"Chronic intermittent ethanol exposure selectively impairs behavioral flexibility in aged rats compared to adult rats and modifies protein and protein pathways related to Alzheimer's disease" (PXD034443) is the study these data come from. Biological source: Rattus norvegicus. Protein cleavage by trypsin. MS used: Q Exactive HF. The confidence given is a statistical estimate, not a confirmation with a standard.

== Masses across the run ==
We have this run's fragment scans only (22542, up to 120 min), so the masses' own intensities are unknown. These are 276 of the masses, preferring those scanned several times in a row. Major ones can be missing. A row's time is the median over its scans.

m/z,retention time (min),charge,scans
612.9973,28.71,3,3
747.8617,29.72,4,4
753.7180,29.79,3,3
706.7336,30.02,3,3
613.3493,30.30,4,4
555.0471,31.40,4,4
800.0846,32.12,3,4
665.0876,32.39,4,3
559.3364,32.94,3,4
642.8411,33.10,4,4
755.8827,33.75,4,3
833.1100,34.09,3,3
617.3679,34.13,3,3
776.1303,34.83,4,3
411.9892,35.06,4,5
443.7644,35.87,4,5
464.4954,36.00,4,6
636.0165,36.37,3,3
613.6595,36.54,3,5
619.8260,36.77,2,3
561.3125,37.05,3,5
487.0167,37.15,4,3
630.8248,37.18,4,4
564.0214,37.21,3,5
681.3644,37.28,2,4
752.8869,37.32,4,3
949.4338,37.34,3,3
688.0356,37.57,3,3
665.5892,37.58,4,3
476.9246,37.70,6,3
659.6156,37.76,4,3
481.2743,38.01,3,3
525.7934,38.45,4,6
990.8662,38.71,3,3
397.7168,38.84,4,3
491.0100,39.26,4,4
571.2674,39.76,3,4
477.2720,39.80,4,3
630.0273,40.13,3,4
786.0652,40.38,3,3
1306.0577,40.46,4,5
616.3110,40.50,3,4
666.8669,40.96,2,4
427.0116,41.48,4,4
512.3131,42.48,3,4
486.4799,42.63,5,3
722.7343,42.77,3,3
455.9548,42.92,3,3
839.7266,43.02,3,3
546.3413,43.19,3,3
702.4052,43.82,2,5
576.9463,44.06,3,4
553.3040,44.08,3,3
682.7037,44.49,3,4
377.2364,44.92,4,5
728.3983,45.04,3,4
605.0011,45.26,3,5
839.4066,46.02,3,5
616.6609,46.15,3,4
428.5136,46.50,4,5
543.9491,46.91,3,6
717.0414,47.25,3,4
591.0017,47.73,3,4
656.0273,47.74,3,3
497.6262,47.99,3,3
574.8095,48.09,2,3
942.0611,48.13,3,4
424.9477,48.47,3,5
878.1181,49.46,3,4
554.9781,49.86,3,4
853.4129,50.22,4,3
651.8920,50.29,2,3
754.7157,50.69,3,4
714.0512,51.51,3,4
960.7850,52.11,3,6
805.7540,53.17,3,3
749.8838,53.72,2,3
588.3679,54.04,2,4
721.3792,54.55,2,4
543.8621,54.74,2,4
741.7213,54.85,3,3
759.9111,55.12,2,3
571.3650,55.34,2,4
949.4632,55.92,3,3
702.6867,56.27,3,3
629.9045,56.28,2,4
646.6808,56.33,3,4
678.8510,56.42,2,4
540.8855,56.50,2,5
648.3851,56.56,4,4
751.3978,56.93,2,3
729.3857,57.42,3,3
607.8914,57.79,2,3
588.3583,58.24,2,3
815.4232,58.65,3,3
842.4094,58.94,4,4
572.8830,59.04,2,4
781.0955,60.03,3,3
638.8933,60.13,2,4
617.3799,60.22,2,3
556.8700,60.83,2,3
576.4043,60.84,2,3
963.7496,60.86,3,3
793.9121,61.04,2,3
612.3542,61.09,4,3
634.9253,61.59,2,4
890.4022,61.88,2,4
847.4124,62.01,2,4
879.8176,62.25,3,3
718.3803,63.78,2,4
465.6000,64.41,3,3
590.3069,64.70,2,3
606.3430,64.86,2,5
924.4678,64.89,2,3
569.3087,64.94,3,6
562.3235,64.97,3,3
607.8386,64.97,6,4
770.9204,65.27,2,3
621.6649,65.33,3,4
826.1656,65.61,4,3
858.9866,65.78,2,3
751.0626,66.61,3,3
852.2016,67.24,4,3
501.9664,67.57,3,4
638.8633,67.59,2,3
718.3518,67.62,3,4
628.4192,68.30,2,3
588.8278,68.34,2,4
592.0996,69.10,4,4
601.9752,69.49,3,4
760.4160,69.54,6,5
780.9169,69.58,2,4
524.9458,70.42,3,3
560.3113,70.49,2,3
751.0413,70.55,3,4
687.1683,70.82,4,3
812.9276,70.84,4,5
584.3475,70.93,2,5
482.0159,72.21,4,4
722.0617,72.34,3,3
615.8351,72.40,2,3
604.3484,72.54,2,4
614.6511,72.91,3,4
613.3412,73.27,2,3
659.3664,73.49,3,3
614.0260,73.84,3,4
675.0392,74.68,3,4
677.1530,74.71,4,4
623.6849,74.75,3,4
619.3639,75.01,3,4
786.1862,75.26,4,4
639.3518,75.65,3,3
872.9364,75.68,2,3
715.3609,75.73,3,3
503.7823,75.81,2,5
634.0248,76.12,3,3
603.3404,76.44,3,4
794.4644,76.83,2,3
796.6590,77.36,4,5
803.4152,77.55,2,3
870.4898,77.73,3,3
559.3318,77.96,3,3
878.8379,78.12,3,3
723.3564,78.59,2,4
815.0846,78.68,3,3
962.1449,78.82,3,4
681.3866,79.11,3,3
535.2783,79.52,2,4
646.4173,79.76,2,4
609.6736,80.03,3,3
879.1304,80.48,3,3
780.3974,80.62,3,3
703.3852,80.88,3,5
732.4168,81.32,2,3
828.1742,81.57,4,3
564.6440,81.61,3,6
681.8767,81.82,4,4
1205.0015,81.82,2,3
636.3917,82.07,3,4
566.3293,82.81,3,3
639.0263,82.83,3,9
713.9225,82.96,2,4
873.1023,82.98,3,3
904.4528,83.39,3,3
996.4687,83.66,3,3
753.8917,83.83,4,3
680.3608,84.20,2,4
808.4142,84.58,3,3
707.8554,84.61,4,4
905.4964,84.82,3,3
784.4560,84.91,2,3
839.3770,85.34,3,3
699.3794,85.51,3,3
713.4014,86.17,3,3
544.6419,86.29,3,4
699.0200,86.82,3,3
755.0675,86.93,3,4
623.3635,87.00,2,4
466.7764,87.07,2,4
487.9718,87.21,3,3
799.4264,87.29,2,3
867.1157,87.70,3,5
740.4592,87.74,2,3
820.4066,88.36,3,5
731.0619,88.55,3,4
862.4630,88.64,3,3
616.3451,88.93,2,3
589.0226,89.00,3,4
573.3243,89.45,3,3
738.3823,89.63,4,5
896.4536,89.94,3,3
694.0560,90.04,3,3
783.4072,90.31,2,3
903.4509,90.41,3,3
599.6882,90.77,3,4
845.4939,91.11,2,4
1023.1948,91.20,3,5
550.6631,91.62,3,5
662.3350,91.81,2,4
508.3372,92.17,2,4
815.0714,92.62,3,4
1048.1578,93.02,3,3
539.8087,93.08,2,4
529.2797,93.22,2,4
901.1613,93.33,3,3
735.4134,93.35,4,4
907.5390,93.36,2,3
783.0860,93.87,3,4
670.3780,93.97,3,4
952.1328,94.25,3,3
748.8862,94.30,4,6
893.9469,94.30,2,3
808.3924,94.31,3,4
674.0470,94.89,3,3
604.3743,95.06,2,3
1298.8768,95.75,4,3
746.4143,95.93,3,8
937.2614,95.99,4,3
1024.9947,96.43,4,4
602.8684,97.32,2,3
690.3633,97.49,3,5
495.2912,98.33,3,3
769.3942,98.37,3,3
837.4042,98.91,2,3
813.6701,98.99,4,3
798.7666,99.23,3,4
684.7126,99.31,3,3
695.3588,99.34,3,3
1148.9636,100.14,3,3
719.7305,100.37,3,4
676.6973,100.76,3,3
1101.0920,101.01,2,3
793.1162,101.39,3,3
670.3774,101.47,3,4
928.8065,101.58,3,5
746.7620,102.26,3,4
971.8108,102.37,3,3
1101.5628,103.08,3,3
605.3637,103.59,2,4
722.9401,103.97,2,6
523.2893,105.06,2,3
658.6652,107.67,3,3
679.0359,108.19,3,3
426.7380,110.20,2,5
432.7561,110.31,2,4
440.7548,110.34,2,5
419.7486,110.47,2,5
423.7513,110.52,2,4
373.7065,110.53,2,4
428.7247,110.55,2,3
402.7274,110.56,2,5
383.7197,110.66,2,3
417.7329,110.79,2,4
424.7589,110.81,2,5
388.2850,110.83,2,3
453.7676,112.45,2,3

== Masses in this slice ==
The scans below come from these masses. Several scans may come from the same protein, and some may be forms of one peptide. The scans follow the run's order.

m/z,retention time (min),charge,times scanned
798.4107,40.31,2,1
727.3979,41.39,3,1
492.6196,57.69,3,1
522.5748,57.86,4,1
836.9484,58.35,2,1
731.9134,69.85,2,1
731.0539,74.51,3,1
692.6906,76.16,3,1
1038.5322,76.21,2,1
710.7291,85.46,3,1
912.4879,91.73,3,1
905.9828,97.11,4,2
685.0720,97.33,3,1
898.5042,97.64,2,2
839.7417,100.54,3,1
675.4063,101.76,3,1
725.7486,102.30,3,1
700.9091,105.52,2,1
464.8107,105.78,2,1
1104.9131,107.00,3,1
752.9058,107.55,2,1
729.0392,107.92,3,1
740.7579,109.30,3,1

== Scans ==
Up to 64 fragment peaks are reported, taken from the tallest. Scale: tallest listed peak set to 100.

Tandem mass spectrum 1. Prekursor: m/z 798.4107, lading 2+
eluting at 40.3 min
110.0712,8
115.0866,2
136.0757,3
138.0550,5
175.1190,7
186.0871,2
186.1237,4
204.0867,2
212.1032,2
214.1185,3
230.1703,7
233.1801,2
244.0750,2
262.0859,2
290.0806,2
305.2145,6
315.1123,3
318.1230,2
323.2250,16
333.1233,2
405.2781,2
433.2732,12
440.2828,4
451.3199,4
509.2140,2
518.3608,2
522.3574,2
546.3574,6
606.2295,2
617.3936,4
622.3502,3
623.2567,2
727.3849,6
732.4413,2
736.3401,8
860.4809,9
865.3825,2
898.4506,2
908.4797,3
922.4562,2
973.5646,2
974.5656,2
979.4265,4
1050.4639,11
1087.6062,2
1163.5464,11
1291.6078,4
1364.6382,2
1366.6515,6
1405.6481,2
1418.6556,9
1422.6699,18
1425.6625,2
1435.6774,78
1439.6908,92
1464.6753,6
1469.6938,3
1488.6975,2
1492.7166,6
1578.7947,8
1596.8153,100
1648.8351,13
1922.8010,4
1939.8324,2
Call: (tmtpro)-QIANELNSSC(cam)R - 0.99
Protein: WASH complex subunit 5 (Washc5, A0A8I6AFP0)
Marked peaks: 175.1190: y1 | 305.2145: tag ion | 318.1230: y2-NH3 | 405.2781: a1 | 433.2732: b1 | 509.2140: y4 | 518.3608: a2 | 546.3574: b2 | 606.2295: y5-NH3 | 617.3936: b3 | 623.2567: y5 | 736.3401: y6 | 860.4809: b5 | 865.3825: y7 | 973.5646: b6 | 974.5656: b6 13C | 979.4265: y8 | 1050.4639: y9 | 1087.6062: b7 | 1163.5464: y10

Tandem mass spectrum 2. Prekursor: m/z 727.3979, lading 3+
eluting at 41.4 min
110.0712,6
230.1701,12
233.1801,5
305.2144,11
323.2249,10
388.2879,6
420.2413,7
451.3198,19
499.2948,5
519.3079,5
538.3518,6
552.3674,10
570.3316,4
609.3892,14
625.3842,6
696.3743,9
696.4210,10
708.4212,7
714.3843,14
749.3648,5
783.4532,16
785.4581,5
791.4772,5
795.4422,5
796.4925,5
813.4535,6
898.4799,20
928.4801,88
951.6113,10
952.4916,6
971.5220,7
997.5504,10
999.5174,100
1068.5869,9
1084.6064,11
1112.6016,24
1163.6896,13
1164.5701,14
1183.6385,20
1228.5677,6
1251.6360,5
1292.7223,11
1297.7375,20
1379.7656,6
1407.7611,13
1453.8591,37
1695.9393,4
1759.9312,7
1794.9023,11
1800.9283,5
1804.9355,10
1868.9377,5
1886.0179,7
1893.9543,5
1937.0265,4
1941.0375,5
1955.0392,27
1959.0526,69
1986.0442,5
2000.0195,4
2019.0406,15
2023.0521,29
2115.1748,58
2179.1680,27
Call: (tmtpro)-GHAGSVDAIAVDSSGTK(tmtpro) - 0.99
Protein: Ribosome biogenesis protein WDR12 (Wdr12, P61480)
Marked peaks: 110.0712: immonium H | 305.2144: tag ion | 451.3198: y1 | 499.2948: b2 | 552.3674: y2 | 570.3316: b3 | 609.3892: y3 | 696.3743: b5-H2O | 696.4210: y4 | 714.3843: b5 | 783.4532: y5 | 785.4581: a6 | 795.4422: b6-H2O | 813.4535: b6 | 898.4799: y6 | 928.4801: b7 | 971.5220: a8 | 997.5504: y7 | 999.5174: b8 | 1068.5869: y8 | 1084.6064: a9 | 1112.6016: b9 | 1183.6385: b10 | 1800.9283: y16-H2O

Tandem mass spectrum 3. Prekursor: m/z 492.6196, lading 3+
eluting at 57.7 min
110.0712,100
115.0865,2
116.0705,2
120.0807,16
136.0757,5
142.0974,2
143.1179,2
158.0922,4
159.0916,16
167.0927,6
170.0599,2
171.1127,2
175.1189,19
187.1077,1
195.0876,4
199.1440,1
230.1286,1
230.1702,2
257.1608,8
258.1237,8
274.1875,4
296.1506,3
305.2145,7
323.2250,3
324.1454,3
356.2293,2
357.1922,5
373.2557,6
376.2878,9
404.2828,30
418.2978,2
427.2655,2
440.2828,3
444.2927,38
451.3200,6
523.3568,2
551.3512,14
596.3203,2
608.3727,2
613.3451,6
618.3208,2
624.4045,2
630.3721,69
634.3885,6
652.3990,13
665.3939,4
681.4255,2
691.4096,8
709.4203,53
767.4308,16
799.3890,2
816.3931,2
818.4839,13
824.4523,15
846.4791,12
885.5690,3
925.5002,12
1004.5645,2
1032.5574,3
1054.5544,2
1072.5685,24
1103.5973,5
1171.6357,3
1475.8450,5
Call: (tmtpro)-VFTGHWAVVR - 0.99
Protein: Endonuclease/exonuclease/phosphatase family domain-containing protein 1 (Eepd1, Q5XI74)
Marked peaks: 110.0712: immonium H | 120.0807: immonium F | 143.1179: int. AV-CO | 158.0922: y1-NH3 | 159.0916: immonium W | 167.0927: int. GH-CO | 171.1127: int. AV | 175.1189: y1 | 195.0876: int. GH | 199.1440: int. VV | 230.1286: int. WA-CO | 257.1608: y2-NH3 | 258.1237: int. WA | 274.1875: y2 | 296.1506: int. HW-CO | 305.2145: tag ion | 324.1454: int. HW | 356.2293: y3-NH3 | 357.1922: int. WAV | 373.2557: y3 | 376.2878: a1 | 404.2828: b1 | 427.2655: y4-NH3 | 444.2927: y4 | 523.3568: a2 | 551.3512: b2 | 613.3451: y5-NH3 | 624.4045: a3 | 630.3721: y5 | 634.3885: b3-H2O | 652.3990: b3 | 681.4255: a4 | 691.4096: b4-H2O | 709.4203: b4 | 767.4308: y6 | 818.4839: a5 | 824.4523: y7 | 846.4791: b5 | 925.5002: y8 | 1004.5645: a6 | 1032.5574: b6 | 1054.5544: y9-H2O | 1072.5685: y9 | 1103.5973: b7 | 1475.8450: prec

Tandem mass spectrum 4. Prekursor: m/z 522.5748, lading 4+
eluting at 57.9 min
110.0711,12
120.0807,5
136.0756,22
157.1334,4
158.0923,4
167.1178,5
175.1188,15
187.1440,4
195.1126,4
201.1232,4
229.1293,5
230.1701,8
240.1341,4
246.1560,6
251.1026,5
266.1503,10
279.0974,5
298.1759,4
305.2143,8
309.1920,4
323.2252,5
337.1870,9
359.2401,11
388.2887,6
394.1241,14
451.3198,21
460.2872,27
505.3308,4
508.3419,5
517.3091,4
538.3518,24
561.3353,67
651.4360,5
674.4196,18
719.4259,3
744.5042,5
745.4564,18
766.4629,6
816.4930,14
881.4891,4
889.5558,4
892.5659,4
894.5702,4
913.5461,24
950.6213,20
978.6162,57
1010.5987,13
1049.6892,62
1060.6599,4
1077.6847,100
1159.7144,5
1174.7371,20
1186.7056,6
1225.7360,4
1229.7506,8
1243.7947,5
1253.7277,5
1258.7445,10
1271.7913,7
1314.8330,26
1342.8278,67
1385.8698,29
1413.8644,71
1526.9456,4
Call: (tmtpro)-GLLRPHVPPAAITTLAR - 0.99
Protein: Dedicator of cytokinesis 7 (Dock7, A0A8I6ACL2)
Marked peaks: 110.0711: immonium H | 158.0923: y1-NH3 | 167.1178: int. PP-CO | 175.1188: y1 | 195.1126: int. PP | 229.1293: y2-NH3 | 240.1341: int. PAA | 246.1560: y2 | 266.1503: int. PPA | 305.2143: tag ion | 337.1870: int. PPAA | 359.2401: y3 | 460.2872: y4 | 561.3353: y5 | 674.4196: y6 | 744.5042: b4 | 745.4564: y7 | 816.4930: y8 | 913.5461: y9 | 950.6213: a6 | 978.6162: b6 | 1010.5987: y10 | 1049.6892: a7 | 1060.6599: b7-NH3 | 1077.6847: b7 | 1174.7371: b8 | 1243.7947: a9 | 1271.7913: b9 | 1314.8330: a10 | 1342.8278: b10 | 1385.8698: a11 | 1413.8644: b11 | 1526.9456: b12

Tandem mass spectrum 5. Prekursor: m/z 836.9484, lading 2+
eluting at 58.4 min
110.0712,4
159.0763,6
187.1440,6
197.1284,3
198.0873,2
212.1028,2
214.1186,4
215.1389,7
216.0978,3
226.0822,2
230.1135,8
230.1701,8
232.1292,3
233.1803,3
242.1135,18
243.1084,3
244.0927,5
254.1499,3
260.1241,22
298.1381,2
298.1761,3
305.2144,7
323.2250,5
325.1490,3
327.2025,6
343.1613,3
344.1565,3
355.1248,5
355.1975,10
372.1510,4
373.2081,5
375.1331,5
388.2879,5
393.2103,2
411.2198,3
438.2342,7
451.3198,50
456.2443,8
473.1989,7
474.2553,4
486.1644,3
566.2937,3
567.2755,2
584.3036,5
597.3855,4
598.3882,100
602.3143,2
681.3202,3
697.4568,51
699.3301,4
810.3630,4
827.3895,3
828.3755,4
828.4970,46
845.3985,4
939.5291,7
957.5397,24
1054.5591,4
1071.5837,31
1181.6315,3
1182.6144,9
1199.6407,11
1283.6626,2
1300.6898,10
Call: TGTLTQNEMVFK(tmtpro) - 0.99
Protein: Phospholipid-transporting ATPase (Atp9a, A0A8I6GI47)
Marked peaks: 159.0763: b2 | 187.1440: int. TL-CO | 197.1284: int. TL-H2O | 212.1028: int. TQ-H2O | 215.1389: int. TL | 216.0978: int. NE-CO | 226.0822: int. NE-H2O | 230.1135: int. TQ | 232.1292: a3 | 242.1135: b3-H2O | 243.1084: int. QN | 244.0927: int. NE | 260.1241: b3 | 305.2144: tag ion | 344.1565: int. TQN | 355.1975: b4-H2O | 372.1510: int. QNE | 373.2081: b4 | 375.1331: int. NEM | 451.3198: y1 | 456.2443: b5-H2O | 473.1989: int. TQNE | 474.2553: b5 | 584.3036: b6-H2O | 598.3882: y2 | 602.3143: b6 | 697.4568: y3 | 699.3301: b7-NH3 | 827.3895: b8-H2O | 828.3755: b8-NH3 | 828.4970: y4 | 845.3985: b8 | 939.5291: y5-H2O | 957.5397: y5 | 1054.5591: y6-NH3 | 1071.5837: y6 | 1181.6315: y7-H2O | 1182.6144: y7-NH3 | 1199.6407: y7 | 1283.6626: y8-NH3 | 1300.6898: y8

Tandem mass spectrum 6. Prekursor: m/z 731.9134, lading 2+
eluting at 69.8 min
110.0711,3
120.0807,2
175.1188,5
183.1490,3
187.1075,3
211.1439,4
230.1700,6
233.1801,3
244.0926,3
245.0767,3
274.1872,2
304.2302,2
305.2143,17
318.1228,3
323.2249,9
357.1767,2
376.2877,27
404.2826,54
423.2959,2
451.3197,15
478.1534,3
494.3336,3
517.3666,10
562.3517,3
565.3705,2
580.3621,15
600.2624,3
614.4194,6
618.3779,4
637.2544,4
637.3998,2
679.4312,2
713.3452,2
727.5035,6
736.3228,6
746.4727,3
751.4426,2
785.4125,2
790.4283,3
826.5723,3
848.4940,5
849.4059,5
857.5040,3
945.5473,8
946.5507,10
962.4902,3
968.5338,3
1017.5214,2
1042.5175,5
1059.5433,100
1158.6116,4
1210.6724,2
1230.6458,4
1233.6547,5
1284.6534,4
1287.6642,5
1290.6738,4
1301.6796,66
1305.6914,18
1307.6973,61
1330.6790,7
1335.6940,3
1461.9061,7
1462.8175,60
Call: (tmtpro)-VPLIVAAC(cam)C(cam)R - 0.99
Protein: Rho GTPase activating protein 23 (Arhgap23, F1M2D4)
Marked peaks: 175.1188: y1 | 305.2143: tag ion | 318.1228: y2-NH3 | 376.2877: a1 | 404.2826: b1 | 423.2959: int. PLIV | 478.1534: y3-NH3 | 494.3336: int. PLIVA | 565.3705: int. PLIVAA | 614.4194: b3 | 637.2544: y5 | 727.5035: b4 | 736.3228: y6 | 826.5723: b5 | 849.4059: y7 | 962.4902: y8 | 1042.5175: y9-NH3 | 1059.5433: y9 | 1462.8175: prec

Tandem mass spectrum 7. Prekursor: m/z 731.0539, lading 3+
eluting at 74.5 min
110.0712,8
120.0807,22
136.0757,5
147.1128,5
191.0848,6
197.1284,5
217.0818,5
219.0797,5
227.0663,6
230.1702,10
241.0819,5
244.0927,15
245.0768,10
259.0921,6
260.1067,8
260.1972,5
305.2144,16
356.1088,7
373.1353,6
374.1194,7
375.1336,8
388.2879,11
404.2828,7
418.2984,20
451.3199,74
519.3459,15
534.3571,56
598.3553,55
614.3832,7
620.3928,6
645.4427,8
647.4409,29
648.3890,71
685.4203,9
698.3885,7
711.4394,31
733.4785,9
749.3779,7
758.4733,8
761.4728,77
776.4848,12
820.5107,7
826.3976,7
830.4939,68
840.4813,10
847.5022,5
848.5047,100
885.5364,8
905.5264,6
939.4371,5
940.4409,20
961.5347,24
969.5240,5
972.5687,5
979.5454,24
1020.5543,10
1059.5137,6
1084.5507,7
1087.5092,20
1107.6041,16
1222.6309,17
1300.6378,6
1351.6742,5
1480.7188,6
Call: (tmtpro)-LTELSMQDEELM(ox)K(tmtpro) - 0.99
Protein: Mitochondrial import inner membrane translocase subunit Tim10 (Timm10, P62074)
Marked peaks: 191.0848: int. SM-CO | 217.0818: int. DE-CO | 219.0797: int. SM | 227.0663: int. DE-H2O | 241.0819: int. EE-H2O | 244.0927: int. QD | 245.0768: int. DE | 259.0921: int. EE | 260.1067: int. MQ | 305.2144: tag ion | 356.1088: int. DEE-H2O | 373.1353: int. QDE | 374.1194: int. DEE | 375.1336: int. MQD | 418.2984: b1 | 451.3199: y1 | 519.3459: b2 | 534.3571: y2-CH4SO | 598.3553: y2 | 620.3928: a3 | 647.4409: y3-CH4SO | 648.3890: b3 | 711.4394: y3 | 733.4785: a4 | 761.4728: b4 | 776.4848: y4-CH4SO | 820.5107: a5 | 830.4939: b5-H2O | 840.4813: y4 | 848.5047: b5 | 905.5264: y5-CH4SO | 961.5347: b6-H2O | 969.5240: y5 | 979.5454: b6 | 1020.5543: y6-CH4SO | 1084.5507: y6 | 1107.6041: b7 | 1222.6309: b8 | 1351.6742: b9 | 1480.7188: b10

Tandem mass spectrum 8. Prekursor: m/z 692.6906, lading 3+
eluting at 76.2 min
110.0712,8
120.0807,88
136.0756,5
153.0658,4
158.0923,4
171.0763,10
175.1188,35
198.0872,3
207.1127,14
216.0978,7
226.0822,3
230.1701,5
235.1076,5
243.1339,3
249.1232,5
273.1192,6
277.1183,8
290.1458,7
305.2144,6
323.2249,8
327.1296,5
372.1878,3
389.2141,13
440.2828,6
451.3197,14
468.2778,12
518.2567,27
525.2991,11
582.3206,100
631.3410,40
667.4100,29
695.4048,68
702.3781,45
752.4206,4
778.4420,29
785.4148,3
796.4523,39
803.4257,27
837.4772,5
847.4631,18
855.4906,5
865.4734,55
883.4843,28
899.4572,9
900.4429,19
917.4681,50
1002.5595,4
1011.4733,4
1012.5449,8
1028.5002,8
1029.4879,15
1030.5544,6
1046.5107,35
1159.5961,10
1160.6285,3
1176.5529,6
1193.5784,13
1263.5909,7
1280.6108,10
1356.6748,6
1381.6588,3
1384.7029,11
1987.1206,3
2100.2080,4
Call: (tmtpro)-YGGITSFENTAIEVDR - 0.99
Protein: Sodium-dependent proline transporter (Slc6a7, P28573)
Marked peaks: 120.0807: immonium F | 136.0756: immonium Y | 158.0923: y1-NH3 | 175.1188: y1 | 198.0872: int. NT-H2O | 207.1127: int. SF-CO | 216.0978: int. NT | 235.1076: int. SF | 243.1339: int. IE | 249.1232: int. FE-CO | 273.1192: y2-NH3 | 277.1183: int. FE | 290.1458: y2 | 305.2144: tag ion | 372.1878: y3-NH3 | 389.2141: y3 | 440.2828: a1 | 468.2778: b1 | 518.2567: y4 | 525.2991: b2 | 582.3206: b3 | 631.3410: y5 | 667.4100: a4 | 695.4048: b4 | 702.3781: y6 | 778.4420: b5-H2O | 785.4148: y7-H2O | 796.4523: b5 | 803.4257: y7 | 855.4906: a6 | 865.4734: b6-H2O | 883.4843: b6 | 899.4572: y8-H2O | 900.4429: y8-NH3 | 917.4681: y8 | 1002.5595: a7 | 1012.5449: b7-H2O | 1028.5002: y9-H2O | 1029.4879: y9-NH3 | 1030.5544: b7 | 1046.5107: y9 | 1159.5961: b8 | 1176.5529: y10-NH3 | 1193.5784: y10 | 1263.5909: y11-NH3 | 1280.6108: y11 | 1356.6748: b10-H2O | 1381.6588: y12

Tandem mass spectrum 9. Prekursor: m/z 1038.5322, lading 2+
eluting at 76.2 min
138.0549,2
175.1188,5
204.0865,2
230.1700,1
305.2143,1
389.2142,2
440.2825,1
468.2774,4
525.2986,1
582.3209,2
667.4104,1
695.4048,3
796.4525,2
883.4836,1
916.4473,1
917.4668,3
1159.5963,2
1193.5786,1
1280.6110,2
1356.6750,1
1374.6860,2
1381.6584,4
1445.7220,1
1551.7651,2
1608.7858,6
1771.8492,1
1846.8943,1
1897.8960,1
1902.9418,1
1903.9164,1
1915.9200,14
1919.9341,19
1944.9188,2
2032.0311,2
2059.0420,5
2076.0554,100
Same neutral mass as scan 8, at another charge and at about the same time. Shared peaks include that scan's b6, b8, y1, y3, y8, y10, y11 and y12.
Call: (tmtpro)-YGGITSFENTAIEVDR - 0.99
Protein: Sodium-dependent proline transporter (Slc6a7, P28573)
Marked peaks: 175.1188: y1 | 305.2143: tag ion | 389.2142: y3 | 440.2825: a1 | 468.2774: b1 | 525.2986: b2 | 582.3209: b3 | 667.4104: a4 | 695.4048: b4 | 796.4525: b5 | 883.4836: b6 | 917.4668: y8 | 1159.5963: b8 | 1193.5786: y10 | 1280.6110: y11 | 1356.6750: b10-H2O | 1374.6860: b10 | 1381.6584: y12 | 1445.7220: b11 | 1551.7651: y14 | 1608.7858: y15 | 2076.0554: prec

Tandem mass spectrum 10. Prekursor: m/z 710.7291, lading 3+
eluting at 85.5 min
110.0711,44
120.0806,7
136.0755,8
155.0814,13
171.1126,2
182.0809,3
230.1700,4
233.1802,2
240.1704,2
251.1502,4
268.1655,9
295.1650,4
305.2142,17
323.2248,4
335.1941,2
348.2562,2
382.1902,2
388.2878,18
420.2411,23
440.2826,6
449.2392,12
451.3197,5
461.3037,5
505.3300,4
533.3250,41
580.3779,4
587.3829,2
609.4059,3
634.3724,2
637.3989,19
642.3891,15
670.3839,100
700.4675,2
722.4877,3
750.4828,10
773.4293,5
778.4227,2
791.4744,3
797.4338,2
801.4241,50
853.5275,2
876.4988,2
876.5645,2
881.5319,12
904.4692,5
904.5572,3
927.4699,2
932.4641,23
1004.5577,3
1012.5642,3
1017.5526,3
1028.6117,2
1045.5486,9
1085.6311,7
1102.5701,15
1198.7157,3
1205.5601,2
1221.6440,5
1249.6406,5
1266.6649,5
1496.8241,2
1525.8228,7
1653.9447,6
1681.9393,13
Call: (tmtpro)-DIHMMLGFK(tmtpro)PGLY - 0.99
Protein: Sodium-dependent proline transporter (Slc6a7, P28573)
Marked peaks: 110.0711: immonium H | 120.0806: immonium F | 136.0755: immonium Y | 155.0814: int. PG | 171.1126: int. LG | 182.0809: y1 | 251.1502: int. IH | 268.1655: int. PGL | 295.1650: y2 | 305.2142: tag ion | 382.1902: int. IHM | 420.2411: b1 | 449.2392: y4 | 505.3300: a2 | 533.3250: b2 | 580.3779: int. FK(tmtpro) | 587.3829: int. K(tmtpro)PG | 637.3989: int. GFK(tmtpro) | 642.3891: a3 | 670.3839: b3 | 700.4675: int. K(tmtpro)PGL | 750.4828: int. LGFK(tmtpro) | 773.4293: a4 | 801.4241: b4 | 904.4692: a5 | 932.4641: b5 | 1017.5526: a6 | 1028.6117: y6 | 1045.5486: b6 | 1085.6311: y7 | 1102.5701: b7 | 1198.7157: y8 | 1221.6440: a8 | 1249.6406: b8 | 1653.9447: a9 | 1681.9393: b9

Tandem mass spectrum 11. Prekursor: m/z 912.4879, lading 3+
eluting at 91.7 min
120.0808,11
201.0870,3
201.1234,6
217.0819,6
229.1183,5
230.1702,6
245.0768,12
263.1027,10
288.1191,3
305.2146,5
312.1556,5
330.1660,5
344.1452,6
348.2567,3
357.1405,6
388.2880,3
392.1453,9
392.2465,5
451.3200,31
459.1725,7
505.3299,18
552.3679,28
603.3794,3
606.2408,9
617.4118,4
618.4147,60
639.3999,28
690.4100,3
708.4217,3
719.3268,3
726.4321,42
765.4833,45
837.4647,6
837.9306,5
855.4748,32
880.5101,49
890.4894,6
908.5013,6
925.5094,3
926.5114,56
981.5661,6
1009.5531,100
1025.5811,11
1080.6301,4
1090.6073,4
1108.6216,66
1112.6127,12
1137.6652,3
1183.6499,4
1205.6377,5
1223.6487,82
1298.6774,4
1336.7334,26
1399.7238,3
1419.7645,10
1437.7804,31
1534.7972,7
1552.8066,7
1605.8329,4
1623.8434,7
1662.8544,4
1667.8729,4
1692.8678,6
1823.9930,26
Call: (tmtpro)-SIIFDEVDLTDASVAESSTK(tmtpro) - 0.99
Protein: Diacylglycerol kinase (Dgkd, A0ABK0M875)
Marked peaks: 120.0808: immonium F | 201.0870: int. AE | 201.1234: int. EV-CO | 217.0819: int. TD | 229.1183: int. EV | 245.0768: int. DE | 263.1027: int. FD | 288.1191: int. TDA | 305.2146: tag ion | 312.1556: int. DLT-H2O | 330.1660: int. DLT | 344.1452: int. DEV | 392.1453: int. FDE | 392.2465: b1 | 451.3200: y1 | 459.1725: int. DEVD | 505.3299: b2 | 552.3679: y2 | 618.4147: b3 | 639.3999: y3 | 708.4217: y4-H2O | 726.4321: y4 | 765.4833: b4 | 837.4647: y5-H2O | 855.4748: y5 | 880.5101: b5 | 908.5013: y6-H2O | 926.5114: y6 | 1009.5531: b6 | 1025.5811: y7 | 1080.6301: a7 | 1090.6073: b7-H2O | 1108.6216: b7 | 1112.6127: y8 | 1183.6499: y9 | 1205.6377: b8-H2O | 1223.6487: b8 | 1298.6774: y10 | 1336.7334: b9 | 1399.7238: y11 | 1419.7645: b10-H2O | 1437.7804: b10 | 1534.7972: b11-H2O | 1552.8066: b11 | 1605.8329: b12-H2O | 1623.8434: b12 | 1692.8678: b13-H2O

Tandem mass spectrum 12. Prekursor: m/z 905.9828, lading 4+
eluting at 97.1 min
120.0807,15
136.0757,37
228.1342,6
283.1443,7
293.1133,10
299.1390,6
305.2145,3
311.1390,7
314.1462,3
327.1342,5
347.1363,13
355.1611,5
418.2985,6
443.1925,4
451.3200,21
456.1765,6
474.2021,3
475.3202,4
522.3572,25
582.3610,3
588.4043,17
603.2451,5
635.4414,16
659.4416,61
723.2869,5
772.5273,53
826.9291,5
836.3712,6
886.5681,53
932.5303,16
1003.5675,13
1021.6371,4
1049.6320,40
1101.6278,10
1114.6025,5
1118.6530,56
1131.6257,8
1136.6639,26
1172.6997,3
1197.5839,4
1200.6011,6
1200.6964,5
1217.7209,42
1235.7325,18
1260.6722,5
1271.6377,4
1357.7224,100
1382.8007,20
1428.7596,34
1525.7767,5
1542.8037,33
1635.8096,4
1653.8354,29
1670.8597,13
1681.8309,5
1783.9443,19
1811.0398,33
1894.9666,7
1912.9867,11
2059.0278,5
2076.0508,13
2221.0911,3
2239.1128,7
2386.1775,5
Call: (tmtpro)-LGLALNYSVFYYEIQNAPEQAC(cam)HLAK(tmtpro) - 0.99
Protein: 14-3-3 protein gamma (Ywhag, P61983)
Marked peaks: 120.0807: immonium F | 136.0757: immonium Y | 228.1342: int. LN | 283.1443: int. FY-CO | 293.1133: int. YE | 299.1390: int. YY-CO | 305.2145: tag ion | 311.1390: int. FY | 314.1462: int. QNA | 327.1342: int. YY | 355.1611: int. PEQ | 418.2985: b1 | 451.3200: y1 | 456.1765: int. YYE | 474.2021: int. FYY | 475.3202: b2 | 522.3572: y2 | 588.4043: b3 | 603.2451: int. FYYE | 635.4414: y3 | 659.4416: b4 | 723.2869: int. PEQAC(cam)H | 772.5273: b5 | 826.9291: y12-H2O(2+) | 886.5681: b6 | 932.5303: y5 | 1003.5675: y6 | 1021.6371: a7 | 1049.6320: b7 | 1114.6025: y7-NH3 | 1118.6530: b8-H2O | 1131.6257: y7 | 1136.6639: b8 | 1217.7209: b9-H2O | 1235.7325: b9 | 1260.6722: y8 | 1357.7224: y9 | 1382.8007: b10 | 1428.7596: y10 | 1525.7767: y11-NH3 | 1542.8037: y11 | 1653.8354: y12-NH3 | 1670.8597: y12 | 1783.9443: y13 | 1894.9666: y14-H2O | 1912.9867: y14 | 2059.0278: y15-NH3 | 2076.0508: y15 | 2221.0911: y16-H2O | 2239.1128: y16 | 2386.1775: y17

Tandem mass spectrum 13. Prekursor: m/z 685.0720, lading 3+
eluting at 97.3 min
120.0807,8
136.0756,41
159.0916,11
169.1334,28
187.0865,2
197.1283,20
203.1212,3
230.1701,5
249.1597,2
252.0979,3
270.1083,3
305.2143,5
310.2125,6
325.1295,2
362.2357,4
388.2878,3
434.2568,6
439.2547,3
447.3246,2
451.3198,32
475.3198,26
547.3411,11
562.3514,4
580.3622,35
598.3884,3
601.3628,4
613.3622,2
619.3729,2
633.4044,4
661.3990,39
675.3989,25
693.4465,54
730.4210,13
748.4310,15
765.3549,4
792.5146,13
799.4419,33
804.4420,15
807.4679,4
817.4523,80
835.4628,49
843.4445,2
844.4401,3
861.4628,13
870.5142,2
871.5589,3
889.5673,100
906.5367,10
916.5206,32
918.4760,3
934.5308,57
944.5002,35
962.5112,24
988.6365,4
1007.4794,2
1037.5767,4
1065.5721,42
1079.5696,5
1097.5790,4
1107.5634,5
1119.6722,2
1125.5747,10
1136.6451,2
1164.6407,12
Call: (tmtpro)-GLWSSVMVPVLEK(tmtpro) - 0.99
Protein: Pleckstrin homology domain-containing family G member 5 (Plekhg5, Q6RFZ7)
Marked peaks: 159.0916: immonium W | 169.1334: int. VP-CO | 197.1283: int. VP | 305.2143: tag ion | 310.2125: int. PVL | 362.2357: b1 | 439.2547: int. PVLE | 447.3246: a2 | 451.3198: y1 | 475.3198: b2 | 562.3514: y2-H2O | 580.3622: y2 | 601.3628: y8-NH3(2+) | 633.4044: a3 | 661.3990: b3 | 693.4465: y3 | 730.4210: b4-H2O | 748.4310: b4 | 792.5146: y4 | 807.4679: a5 | 817.4523: b5-H2O | 835.4628: b5 | 871.5589: y5-H2O | 889.5673: y5 | 906.5367: a6 | 916.5206: b6-H2O | 934.5308: b6 | 988.6365: y6 | 1037.5767: a7 | 1065.5721: b7 | 1119.6722: y7 | 1136.6451: a8 | 1164.6407: b8

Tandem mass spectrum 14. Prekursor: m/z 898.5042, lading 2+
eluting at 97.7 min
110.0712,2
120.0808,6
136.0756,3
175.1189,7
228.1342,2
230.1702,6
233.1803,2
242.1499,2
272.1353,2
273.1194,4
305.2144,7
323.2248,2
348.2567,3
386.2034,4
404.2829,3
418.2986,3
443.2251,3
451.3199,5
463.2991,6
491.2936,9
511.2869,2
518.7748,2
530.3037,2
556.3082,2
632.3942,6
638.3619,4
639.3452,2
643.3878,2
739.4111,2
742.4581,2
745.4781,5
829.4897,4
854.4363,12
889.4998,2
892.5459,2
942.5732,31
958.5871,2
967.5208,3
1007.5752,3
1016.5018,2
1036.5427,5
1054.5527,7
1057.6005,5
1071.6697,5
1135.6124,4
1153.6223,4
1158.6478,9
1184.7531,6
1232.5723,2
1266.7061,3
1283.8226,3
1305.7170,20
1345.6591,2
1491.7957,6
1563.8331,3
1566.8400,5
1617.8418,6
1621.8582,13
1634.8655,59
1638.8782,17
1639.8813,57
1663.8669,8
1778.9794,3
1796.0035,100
Call: (tmtpro)-WFTDLSVLQLNR - 0.99
Protein: Dedicator of cytokinesis 7 (Dock7, A0A8I6ACL2)
Marked peaks: 120.0808: immonium F | 175.1189: y1 | 272.1353: y2-NH3 | 305.2144: tag ion | 463.2991: a1 | 491.2936: b1 | 530.3037: y4 | 638.3619: b2 | 643.3878: y5 | 739.4111: b3 | 742.4581: y6 | 829.4897: y7 | 854.4363: b4 | 889.4998: prec-H2O(2+) | 942.5732: y8 | 967.5208: b5 | 1036.5427: b6-H2O | 1054.5527: b6 | 1057.6005: y9 | 1135.6124: b7-H2O | 1153.6223: b7 | 1158.6478: y10 | 1266.7061: b8 | 1305.7170: y11 | 1796.0035: prec

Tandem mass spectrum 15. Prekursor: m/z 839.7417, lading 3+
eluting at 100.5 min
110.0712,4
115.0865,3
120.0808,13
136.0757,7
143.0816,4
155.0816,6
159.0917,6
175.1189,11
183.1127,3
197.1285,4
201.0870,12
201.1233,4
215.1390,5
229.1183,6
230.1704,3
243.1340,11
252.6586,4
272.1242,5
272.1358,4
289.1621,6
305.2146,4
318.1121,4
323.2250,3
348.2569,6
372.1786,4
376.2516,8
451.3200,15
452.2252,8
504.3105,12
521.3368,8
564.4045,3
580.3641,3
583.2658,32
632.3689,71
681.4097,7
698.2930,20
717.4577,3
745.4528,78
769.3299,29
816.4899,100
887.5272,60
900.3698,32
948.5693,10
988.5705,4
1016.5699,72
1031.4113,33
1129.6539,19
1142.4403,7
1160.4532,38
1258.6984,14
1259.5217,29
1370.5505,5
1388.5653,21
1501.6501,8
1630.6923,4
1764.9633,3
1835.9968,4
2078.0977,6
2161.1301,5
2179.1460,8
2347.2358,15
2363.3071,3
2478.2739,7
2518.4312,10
Call: (tmtpro)-AQQLAAELEVEMMADMYNR - 0.99
Protein: Mitochondrial import inner membrane translocase subunit Tim10 (Timm10, P62074)
Marked peaks: 115.0865: int. AA-CO | 136.0757: immonium Y | 143.0816: int. AA | 175.1189: y1 | 201.0870: int. AE | 201.1233: int. EV-CO | 215.1390: int. EL-CO | 229.1183: int. EV | 243.1340: int. EL | 272.1242: int. AAE | 272.1358: y2-NH3 | 289.1621: y2 | 305.2146: tag ion | 318.1121: int. MAD | 348.2569: a1 | 372.1786: int. ELE | 376.2516: b1 | 452.2252: y3 | 504.3105: b2 | 583.2658: y4 | 632.3689: b3 | 698.2930: y5 | 717.4577: a4 | 745.4528: b4 | 769.3299: y6 | 816.4899: b5 | 887.5272: b6 | 900.3698: y7 | 988.5705: a7 | 1016.5699: b7 | 1031.4113: y8 | 1129.6539: b8 | 1142.4403: y9-H2O | 1160.4532: y9 | 1258.6984: b9 | 1259.5217: y10 | 1370.5505: y11-H2O | 1388.5653: y11 | 1501.6501: y12 | 1630.6923: y13

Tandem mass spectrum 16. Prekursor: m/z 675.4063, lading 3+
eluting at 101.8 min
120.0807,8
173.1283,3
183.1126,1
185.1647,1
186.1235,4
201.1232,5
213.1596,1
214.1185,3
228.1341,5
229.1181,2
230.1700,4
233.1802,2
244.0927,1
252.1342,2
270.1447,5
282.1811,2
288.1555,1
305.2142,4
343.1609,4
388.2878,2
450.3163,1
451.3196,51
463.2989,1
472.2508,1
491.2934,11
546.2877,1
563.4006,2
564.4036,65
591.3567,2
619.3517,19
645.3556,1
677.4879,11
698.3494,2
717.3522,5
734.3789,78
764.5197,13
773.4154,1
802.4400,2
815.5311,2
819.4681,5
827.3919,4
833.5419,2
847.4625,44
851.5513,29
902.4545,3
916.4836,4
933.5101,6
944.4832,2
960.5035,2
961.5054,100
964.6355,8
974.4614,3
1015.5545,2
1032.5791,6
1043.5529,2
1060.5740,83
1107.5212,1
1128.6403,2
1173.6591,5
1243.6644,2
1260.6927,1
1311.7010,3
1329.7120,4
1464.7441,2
Call: (tmtpro)-WQDLNVISSLLK(tmtpro) - 0.99
Protein: Rho GTPase activating protein 23 (Arhgap23, F1M2D4)
Marked peaks: 173.1283: int. IS-CO | 183.1126: int. IS-H2O | 185.1647: int. VI-CO | 186.1235: int. NV-CO | 201.1232: int. IS | 213.1596: int. VI | 214.1185: int. NV | 228.1341: int. LN | 229.1181: int. DL | 244.0927: int. QD | 270.1447: int. ISS-H2O | 288.1555: int. ISS | 305.2142: tag ion | 343.1609: int. DLN | 451.3196: y1 | 463.2989: a1 | 491.2934: b1 | 564.4036: y2 | 591.3567: a2 | 619.3517: b2 | 677.4879: y3 | 717.3522: b3-NH3 | 734.3789: b3 | 764.5197: y4 | 819.4681: a4 | 833.5419: y5-H2O | 847.4625: b4 | 851.5513: y5 | 933.5101: a5 | 944.4832: b5-NH3 | 961.5054: b5 | 964.6355: y6 | 1032.5791: a6 | 1043.5529: b6-NH3 | 1060.5740: b6 | 1173.6591: b7 | 1243.6644: b8-NH3 | 1260.6927: b8 | 1329.7120: b9-H2O
Looks chimeric with: (tmtpro)-FMDEFFEQVEEIR/3 at m/z 675.00, with 546.2877: y4 | 645.3556: y5 | 698.3494: b3 | 773.4154: y6 | 827.3919: b4 | 902.4545: y7 | 974.4614: b5

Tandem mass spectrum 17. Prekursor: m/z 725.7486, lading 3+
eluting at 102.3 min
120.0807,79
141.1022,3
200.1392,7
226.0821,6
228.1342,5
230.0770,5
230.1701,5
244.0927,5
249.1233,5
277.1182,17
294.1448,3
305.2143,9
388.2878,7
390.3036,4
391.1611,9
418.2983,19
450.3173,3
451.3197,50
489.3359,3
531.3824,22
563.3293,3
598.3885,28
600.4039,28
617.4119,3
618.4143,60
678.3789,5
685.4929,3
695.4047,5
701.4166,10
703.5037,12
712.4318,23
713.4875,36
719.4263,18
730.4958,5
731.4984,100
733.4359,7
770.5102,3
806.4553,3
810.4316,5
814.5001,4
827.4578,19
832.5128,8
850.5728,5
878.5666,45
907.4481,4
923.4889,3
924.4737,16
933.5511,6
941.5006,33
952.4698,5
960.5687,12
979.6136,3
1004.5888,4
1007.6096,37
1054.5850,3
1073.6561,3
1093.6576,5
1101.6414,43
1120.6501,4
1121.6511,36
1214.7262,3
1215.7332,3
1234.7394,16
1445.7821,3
Call: (tmtpro)-LLSIFENINDNFK(tmtpro) - 0.99
Protein: Armadillo repeat-containing X-linked protein 3 (Armcx3, Q5XID7)
Marked peaks: 120.0807: immonium F | 200.1392: int. NI-CO | 226.0821: int. EN-H2O | 228.1342: int. NI | 230.0770: int. ND | 244.0927: int. EN | 249.1233: int. FE-CO | 277.1182: int. FE | 305.2143: tag ion | 390.3036: a1 | 391.1611: int. FEN | 418.2983: b1 | 451.3197: y1 | 531.3824: b2 | 598.3885: y2 | 600.4039: b3-H2O | 618.4143: b3 | 695.4047: y3-NH3 | 703.5037: a4 | 712.4318: y3 | 713.4875: b4-H2O | 731.4984: b4 | 810.4316: y4-NH3 | 827.4578: y4 | 850.5728: a5 | 878.5666: b5 | 923.4889: y5-H2O | 924.4737: y5-NH3 | 941.5006: y5 | 979.6136: a6 | 1007.6096: b6 | 1054.5850: y6 | 1093.6576: a7 | 1121.6511: b7 | 1234.7394: b8

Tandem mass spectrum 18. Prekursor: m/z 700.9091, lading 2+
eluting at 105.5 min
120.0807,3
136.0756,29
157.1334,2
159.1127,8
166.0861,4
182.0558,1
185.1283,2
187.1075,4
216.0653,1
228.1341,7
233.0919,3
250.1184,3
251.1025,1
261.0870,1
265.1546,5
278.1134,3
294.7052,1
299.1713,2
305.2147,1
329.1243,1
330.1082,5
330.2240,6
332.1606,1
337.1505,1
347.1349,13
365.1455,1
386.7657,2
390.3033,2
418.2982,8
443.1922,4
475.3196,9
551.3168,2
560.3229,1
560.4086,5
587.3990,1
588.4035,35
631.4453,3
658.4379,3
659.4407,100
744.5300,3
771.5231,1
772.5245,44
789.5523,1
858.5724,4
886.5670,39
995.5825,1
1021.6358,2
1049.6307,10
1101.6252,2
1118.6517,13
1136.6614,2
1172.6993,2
Compared with scan 12, this peptide measures about 2220.10 Da lighter. Recurring here: that scan's b1, b2, b3, b4, b5, b6, b7 and b8.
Call: (tmtpro)-LGLALNYSVF - 0.99
Protein: 14-3-3 protein gamma (Ywhag, P61983)
Marked peaks: 120.0807: immonium F | 136.0756: immonium Y | 157.1334: int. LA-CO | 159.1127: int. SV-CO | 166.0861: y1 | 185.1283: int. LA | 187.1075: int. SV | 228.1341: int. LN | 233.0919: int. YS-H2O | 250.1184: int. NY-CO | 251.1025: int. YS | 265.1546: y2 | 278.1134: int. NY | 299.1713: int. ALN | 305.2147: tag ion | 347.1349: int. NYS-H2O | 365.1455: int. NYS | 390.3033: a1 | 418.2982: b1 | 475.3196: b2 | 560.4086: a3 | 588.4035: b3 | 631.4453: a4 | 659.4407: b4 | 744.5300: a5 | 772.5245: b5 | 858.5724: a6 | 886.5670: b6 | 1021.6358: a7 | 1049.6307: b7 | 1118.6517: b8-H2O | 1136.6614: b8

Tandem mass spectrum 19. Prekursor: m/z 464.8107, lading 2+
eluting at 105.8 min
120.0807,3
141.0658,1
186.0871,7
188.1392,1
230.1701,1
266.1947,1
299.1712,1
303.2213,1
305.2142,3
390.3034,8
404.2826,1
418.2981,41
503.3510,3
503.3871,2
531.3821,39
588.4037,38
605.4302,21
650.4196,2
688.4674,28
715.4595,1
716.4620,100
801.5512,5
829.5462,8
Call: no peptide assigned

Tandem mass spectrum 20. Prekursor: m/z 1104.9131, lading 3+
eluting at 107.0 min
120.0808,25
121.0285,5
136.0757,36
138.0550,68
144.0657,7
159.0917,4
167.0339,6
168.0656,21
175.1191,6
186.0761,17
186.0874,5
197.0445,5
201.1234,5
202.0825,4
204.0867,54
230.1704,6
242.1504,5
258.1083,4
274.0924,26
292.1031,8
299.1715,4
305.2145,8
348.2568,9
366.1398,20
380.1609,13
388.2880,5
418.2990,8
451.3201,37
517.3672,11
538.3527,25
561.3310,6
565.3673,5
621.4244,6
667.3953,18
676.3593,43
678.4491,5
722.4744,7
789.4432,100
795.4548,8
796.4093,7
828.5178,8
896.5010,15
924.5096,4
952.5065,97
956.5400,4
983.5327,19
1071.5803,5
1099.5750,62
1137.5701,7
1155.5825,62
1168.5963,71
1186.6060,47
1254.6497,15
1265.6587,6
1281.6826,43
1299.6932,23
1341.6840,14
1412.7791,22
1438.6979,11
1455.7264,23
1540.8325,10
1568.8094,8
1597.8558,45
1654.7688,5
Call: (tmtpro)-NAADLYFSLLQGFINSVGDSTQESK(tmtpro) - 0.99
Protein: BRO1 domain-containing protein BROX (Brox, Q4V8K5)
Marked peaks: 120.0808: immonium F | 136.0757: immonium Y | 186.0874: int. QG | 201.1234: int. SL | 202.0825: int. NS | 242.1504: int. LQ | 258.1083: int. QE | 299.1715: int. LQG | 305.2145: tag ion | 451.3201: y1 | 538.3527: y2 | 561.3310: b3 | 667.3953: y3 | 676.3593: b4 | 789.4432: b5 | 795.4548: y4 | 896.5010: y5 | 924.5096: a6 | 952.5065: b6 | 983.5327: y6 | 1071.5803: a7 | 1099.5750: b7 | 1137.5701: y8-H2O | 1155.5825: y8 | 1168.5963: b8-H2O | 1186.6060: b8 | 1254.6497: y9 | 1281.6826: b9-H2O | 1299.6932: b9 | 1341.6840: y10 | 1412.7791: b10 | 1438.6979: y11-NH3 | 1455.7264: y11 | 1540.8325: b11 | 1568.8094: y12 | 1597.8558: b12

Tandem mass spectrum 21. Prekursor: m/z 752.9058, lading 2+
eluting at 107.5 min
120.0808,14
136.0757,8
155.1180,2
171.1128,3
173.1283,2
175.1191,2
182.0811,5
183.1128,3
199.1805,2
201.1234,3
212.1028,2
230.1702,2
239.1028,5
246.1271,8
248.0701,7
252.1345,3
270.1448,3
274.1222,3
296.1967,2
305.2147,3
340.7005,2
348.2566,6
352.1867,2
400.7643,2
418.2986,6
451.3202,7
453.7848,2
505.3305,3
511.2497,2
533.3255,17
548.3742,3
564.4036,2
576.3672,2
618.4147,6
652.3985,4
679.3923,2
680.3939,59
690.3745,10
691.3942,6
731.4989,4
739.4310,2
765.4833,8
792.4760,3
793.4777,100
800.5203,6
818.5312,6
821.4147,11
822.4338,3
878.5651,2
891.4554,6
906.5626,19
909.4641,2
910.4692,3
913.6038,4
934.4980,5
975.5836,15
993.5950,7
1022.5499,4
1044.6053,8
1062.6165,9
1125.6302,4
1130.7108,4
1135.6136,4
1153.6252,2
Call: (tmtpro)-LDFLLSC(cam)IGY - 0.99
Protein: Sodium-dependent proline transporter (Slc6a7, P28573)
Marked peaks: 120.0808: immonium F | 136.0757: immonium Y | 171.1128: int. IG | 173.1283: int. LS-CO | 182.0811: y1 | 183.1128: int. LS-H2O | 201.1234: int. LS | 239.1028: y2 | 246.1271: int. C(cam)I-CO | 248.0701: int. SC(cam) | 274.1222: int. C(cam)I | 305.2147: tag ion | 352.1867: y3 | 418.2986: b1 | 505.3305: a2 | 533.3255: b2 | 652.3985: a3 | 680.3939: b3 | 765.4833: a4 | 793.4777: b4 | 878.5651: a5 | 906.5626: b5 | 975.5836: b6-H2O | 993.5950: b6 | 1125.6302: a7 | 1135.6136: b7-H2O | 1153.6252: b7

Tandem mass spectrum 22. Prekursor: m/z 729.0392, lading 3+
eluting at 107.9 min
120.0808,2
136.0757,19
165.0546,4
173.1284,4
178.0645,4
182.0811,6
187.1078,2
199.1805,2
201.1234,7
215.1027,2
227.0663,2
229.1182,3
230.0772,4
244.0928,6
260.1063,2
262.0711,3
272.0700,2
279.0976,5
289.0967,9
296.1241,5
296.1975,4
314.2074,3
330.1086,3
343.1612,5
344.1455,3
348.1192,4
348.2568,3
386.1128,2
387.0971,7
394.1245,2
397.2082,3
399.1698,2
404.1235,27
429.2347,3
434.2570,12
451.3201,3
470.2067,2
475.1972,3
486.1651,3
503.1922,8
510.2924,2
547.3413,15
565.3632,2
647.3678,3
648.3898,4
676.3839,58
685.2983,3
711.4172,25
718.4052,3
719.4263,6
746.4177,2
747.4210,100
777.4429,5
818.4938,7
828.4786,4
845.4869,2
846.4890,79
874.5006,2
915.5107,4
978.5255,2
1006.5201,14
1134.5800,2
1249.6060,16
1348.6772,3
Call: (tmtpro)-ELEAVC(cam)QDVLSLLDNY - 0.99
Protein: 14-3-3 protein gamma (Ywhag, P61983)
Marked peaks: 136.0757: immonium Y | 173.1284: int. LS-CO | 182.0811: y1 | 187.1078: int. DV-CO | 201.1234: int. LS | 215.1027: int. DV | 229.1182: int. LD | 230.0772: int. DN | 244.0928: int. QD | 260.1063: int. VC(cam) | 279.0976: y2-NH3 | 289.0967: int. C(cam)Q | 296.1241: y2 | 296.1975: int. LSL-H2O | 314.2074: int. LSL | 343.1612: int. QDV | 394.1245: y3-NH3 | 404.1235: int. C(cam)QD | 429.2347: int. SLLD | 434.2570: b1 | 503.1922: int. VC(cam)QD | 547.3413: b2 | 648.3898: a3 | 676.3839: b3 | 719.4263: a4 | 747.4210: b4 | 818.4938: a5 | 828.4786: b5-H2O | 846.4890: b5 | 978.5255: a6 | 1006.5201: b6 | 1134.5800: b7 | 1249.6060: b8 | 1348.6772: b9

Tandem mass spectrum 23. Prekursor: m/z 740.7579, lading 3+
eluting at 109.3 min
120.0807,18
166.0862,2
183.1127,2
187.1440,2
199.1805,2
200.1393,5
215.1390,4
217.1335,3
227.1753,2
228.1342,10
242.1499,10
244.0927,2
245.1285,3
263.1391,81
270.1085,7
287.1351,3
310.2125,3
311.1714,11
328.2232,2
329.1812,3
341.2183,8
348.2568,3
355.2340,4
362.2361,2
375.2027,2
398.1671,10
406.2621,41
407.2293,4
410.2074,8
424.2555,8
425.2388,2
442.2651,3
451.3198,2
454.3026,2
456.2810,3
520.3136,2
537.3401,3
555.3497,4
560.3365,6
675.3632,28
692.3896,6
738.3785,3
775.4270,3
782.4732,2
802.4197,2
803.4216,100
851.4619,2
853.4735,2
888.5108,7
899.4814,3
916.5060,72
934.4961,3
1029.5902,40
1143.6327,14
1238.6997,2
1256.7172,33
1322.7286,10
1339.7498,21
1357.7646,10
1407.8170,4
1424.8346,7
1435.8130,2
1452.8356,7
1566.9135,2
Call: (tmtpro)-TPGDQILNLTILQVFPF - 0.99
Protein: Phospholipid-transporting ATPase (Atp9a, A0A8I6GI47)
Marked peaks: 120.0807: immonium F | 166.0862: y1 | 187.1440: int. LT-CO | 199.1805: int. IL-CO | 200.1393: int. LN-CO | 215.1390: int. LT | 227.1753: int. IL | 228.1342: int. LN | 242.1499: int. QI | 244.0927: int. DQ | 245.1285: y2-H2O | 263.1391: y2 | 270.1085: int. PGD | 310.2125: int. LTI-H2O | 311.1714: int. NLT-H2O | 328.2232: int. LTI | 329.1812: int. NLT | 341.2183: int. ILN | 355.2340: int. QIL | 375.2027: int. QVF | 398.1671: int. PGDQ | 406.2621: b1 | 410.2074: y3 | 442.2651: int. LNLT | 454.3026: int. ILNL | 456.2810: int. TILQ | 560.3365: b3 | 675.3632: b4 | 775.4270: a5 | 803.4216: b5 | 888.5108: a6 | 899.4814: b6-NH3 | 916.5060: b6 | 1029.5902: b7 | 1143.6327: b8 | 1238.6997: b9-H2O | 1256.7172: b9 | 1339.7498: b10-H2O | 1357.7646: b10 | 1452.8356: b11-H2O | 1566.9135: b12-NH3

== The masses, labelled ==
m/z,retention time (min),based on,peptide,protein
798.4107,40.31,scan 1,(tmtpro)-QIANELNSSC(cam)R,Washc5
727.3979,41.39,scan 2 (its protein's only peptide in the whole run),(tmtpro)-GHAGSVDAIAVDSSGTK(tmtpro),Wdr12 (rests on one peptide)
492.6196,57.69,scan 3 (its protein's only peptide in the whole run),(tmtpro)-VFTGHWAVVR,Eepd1 (rests on one peptide)
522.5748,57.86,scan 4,(tmtpro)-GLLRPHVPPAAITTLAR,Dock7
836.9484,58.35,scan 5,TGTLTQNEMVFK(tmtpro),Atp9a
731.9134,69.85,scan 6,(tmtpro)-VPLIVAAC(cam)C(cam)R,Arhgap23
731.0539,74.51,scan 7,(tmtpro)-LTELSMQDEELM(ox)K(tmtpro),Timm10
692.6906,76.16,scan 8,(tmtpro)-YGGITSFENTAIEVDR,Slc6a7
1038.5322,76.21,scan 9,(tmtpro)-YGGITSFENTAIEVDR,Slc6a7
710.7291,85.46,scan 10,(tmtpro)-DIHMMLGFK(tmtpro)PGLY,Slc6a7
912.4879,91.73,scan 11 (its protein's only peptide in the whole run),(tmtpro)-SIIFDEVDLTDASVAESSTK(tmtpro),Dgkd (rests on one peptide)
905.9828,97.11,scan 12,(tmtpro)-LGLALNYSVFYYEIQNAPEQAC(cam)HLAK(tmtpro),Ywhag
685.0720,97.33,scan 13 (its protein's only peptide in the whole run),(tmtpro)-GLWSSVMVPVLEK(tmtpro),Plekhg5 (rests on one peptide)
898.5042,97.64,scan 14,(tmtpro)-WFTDLSVLQLNR,Dock7
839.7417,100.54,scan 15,(tmtpro)-AQQLAAELEVEMMADMYNR,Timm10
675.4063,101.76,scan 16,(tmtpro)-WQDLNVISSLLK(tmtpro),Arhgap23
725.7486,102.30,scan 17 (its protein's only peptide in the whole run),(tmtpro)-LLSIFENINDNFK(tmtpro),Armcx3 (rests on one peptide)
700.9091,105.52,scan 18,(tmtpro)-LGLALNYSVF,Ywhag
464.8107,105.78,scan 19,not assigned,-
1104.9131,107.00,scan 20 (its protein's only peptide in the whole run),(tmtpro)-NAADLYFSLLQGFINSVGDSTQESK(tmtpro),Brox (rests on one peptide)
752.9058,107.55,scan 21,(tmtpro)-LDFLLSC(cam)IGY,Slc6a7
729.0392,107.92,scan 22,(tmtpro)-ELEAVC(cam)QDVLSLLDNY,Ywhag
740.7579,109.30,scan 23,(tmtpro)-TPGDQILNLTILQVFPF,Atp9a

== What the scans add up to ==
- Scans 4 and 14: 2 peptides of Dedicator of cytokinesis 7 (Dock7, A0A8I6ACL2). These scans cover residues 311-327 and 1347-1358 of its 2131 residues.
- Scans 5 and 23: 2 peptides of Phospholipid-transporting ATPase (Atp9a, A0A8I6GI47). These scans cover residues 451-462 and 586-602 of its 1105 residues.
- Scans 6 and 16: 2 peptides of Rho GTPase activating protein 23 (Arhgap23, F1M2D4). These scans cover residues 946-955 and 998-1009 of its 1505 residues.
- Scans 7 and 15: 2 peptides of Mitochondrial import inner membrane translocase subunit Tim10 (Timm10, P62074). These scans cover residues 6-24 and 69-81 of its 90 residues.
- Scans 8, 9, 10 and 21: 3 peptides of Sodium-dependent proline transporter (Slc6a7, P28573). These scans cover residues 44-53, 485-497 and 611-626 of its 637 residues.
- Scans 12, 18 and 22: 3 peptides of 14-3-3 protein gamma (Ywhag, P61983). These scans cover residues 92-107 and 173-198 of its 247 residues.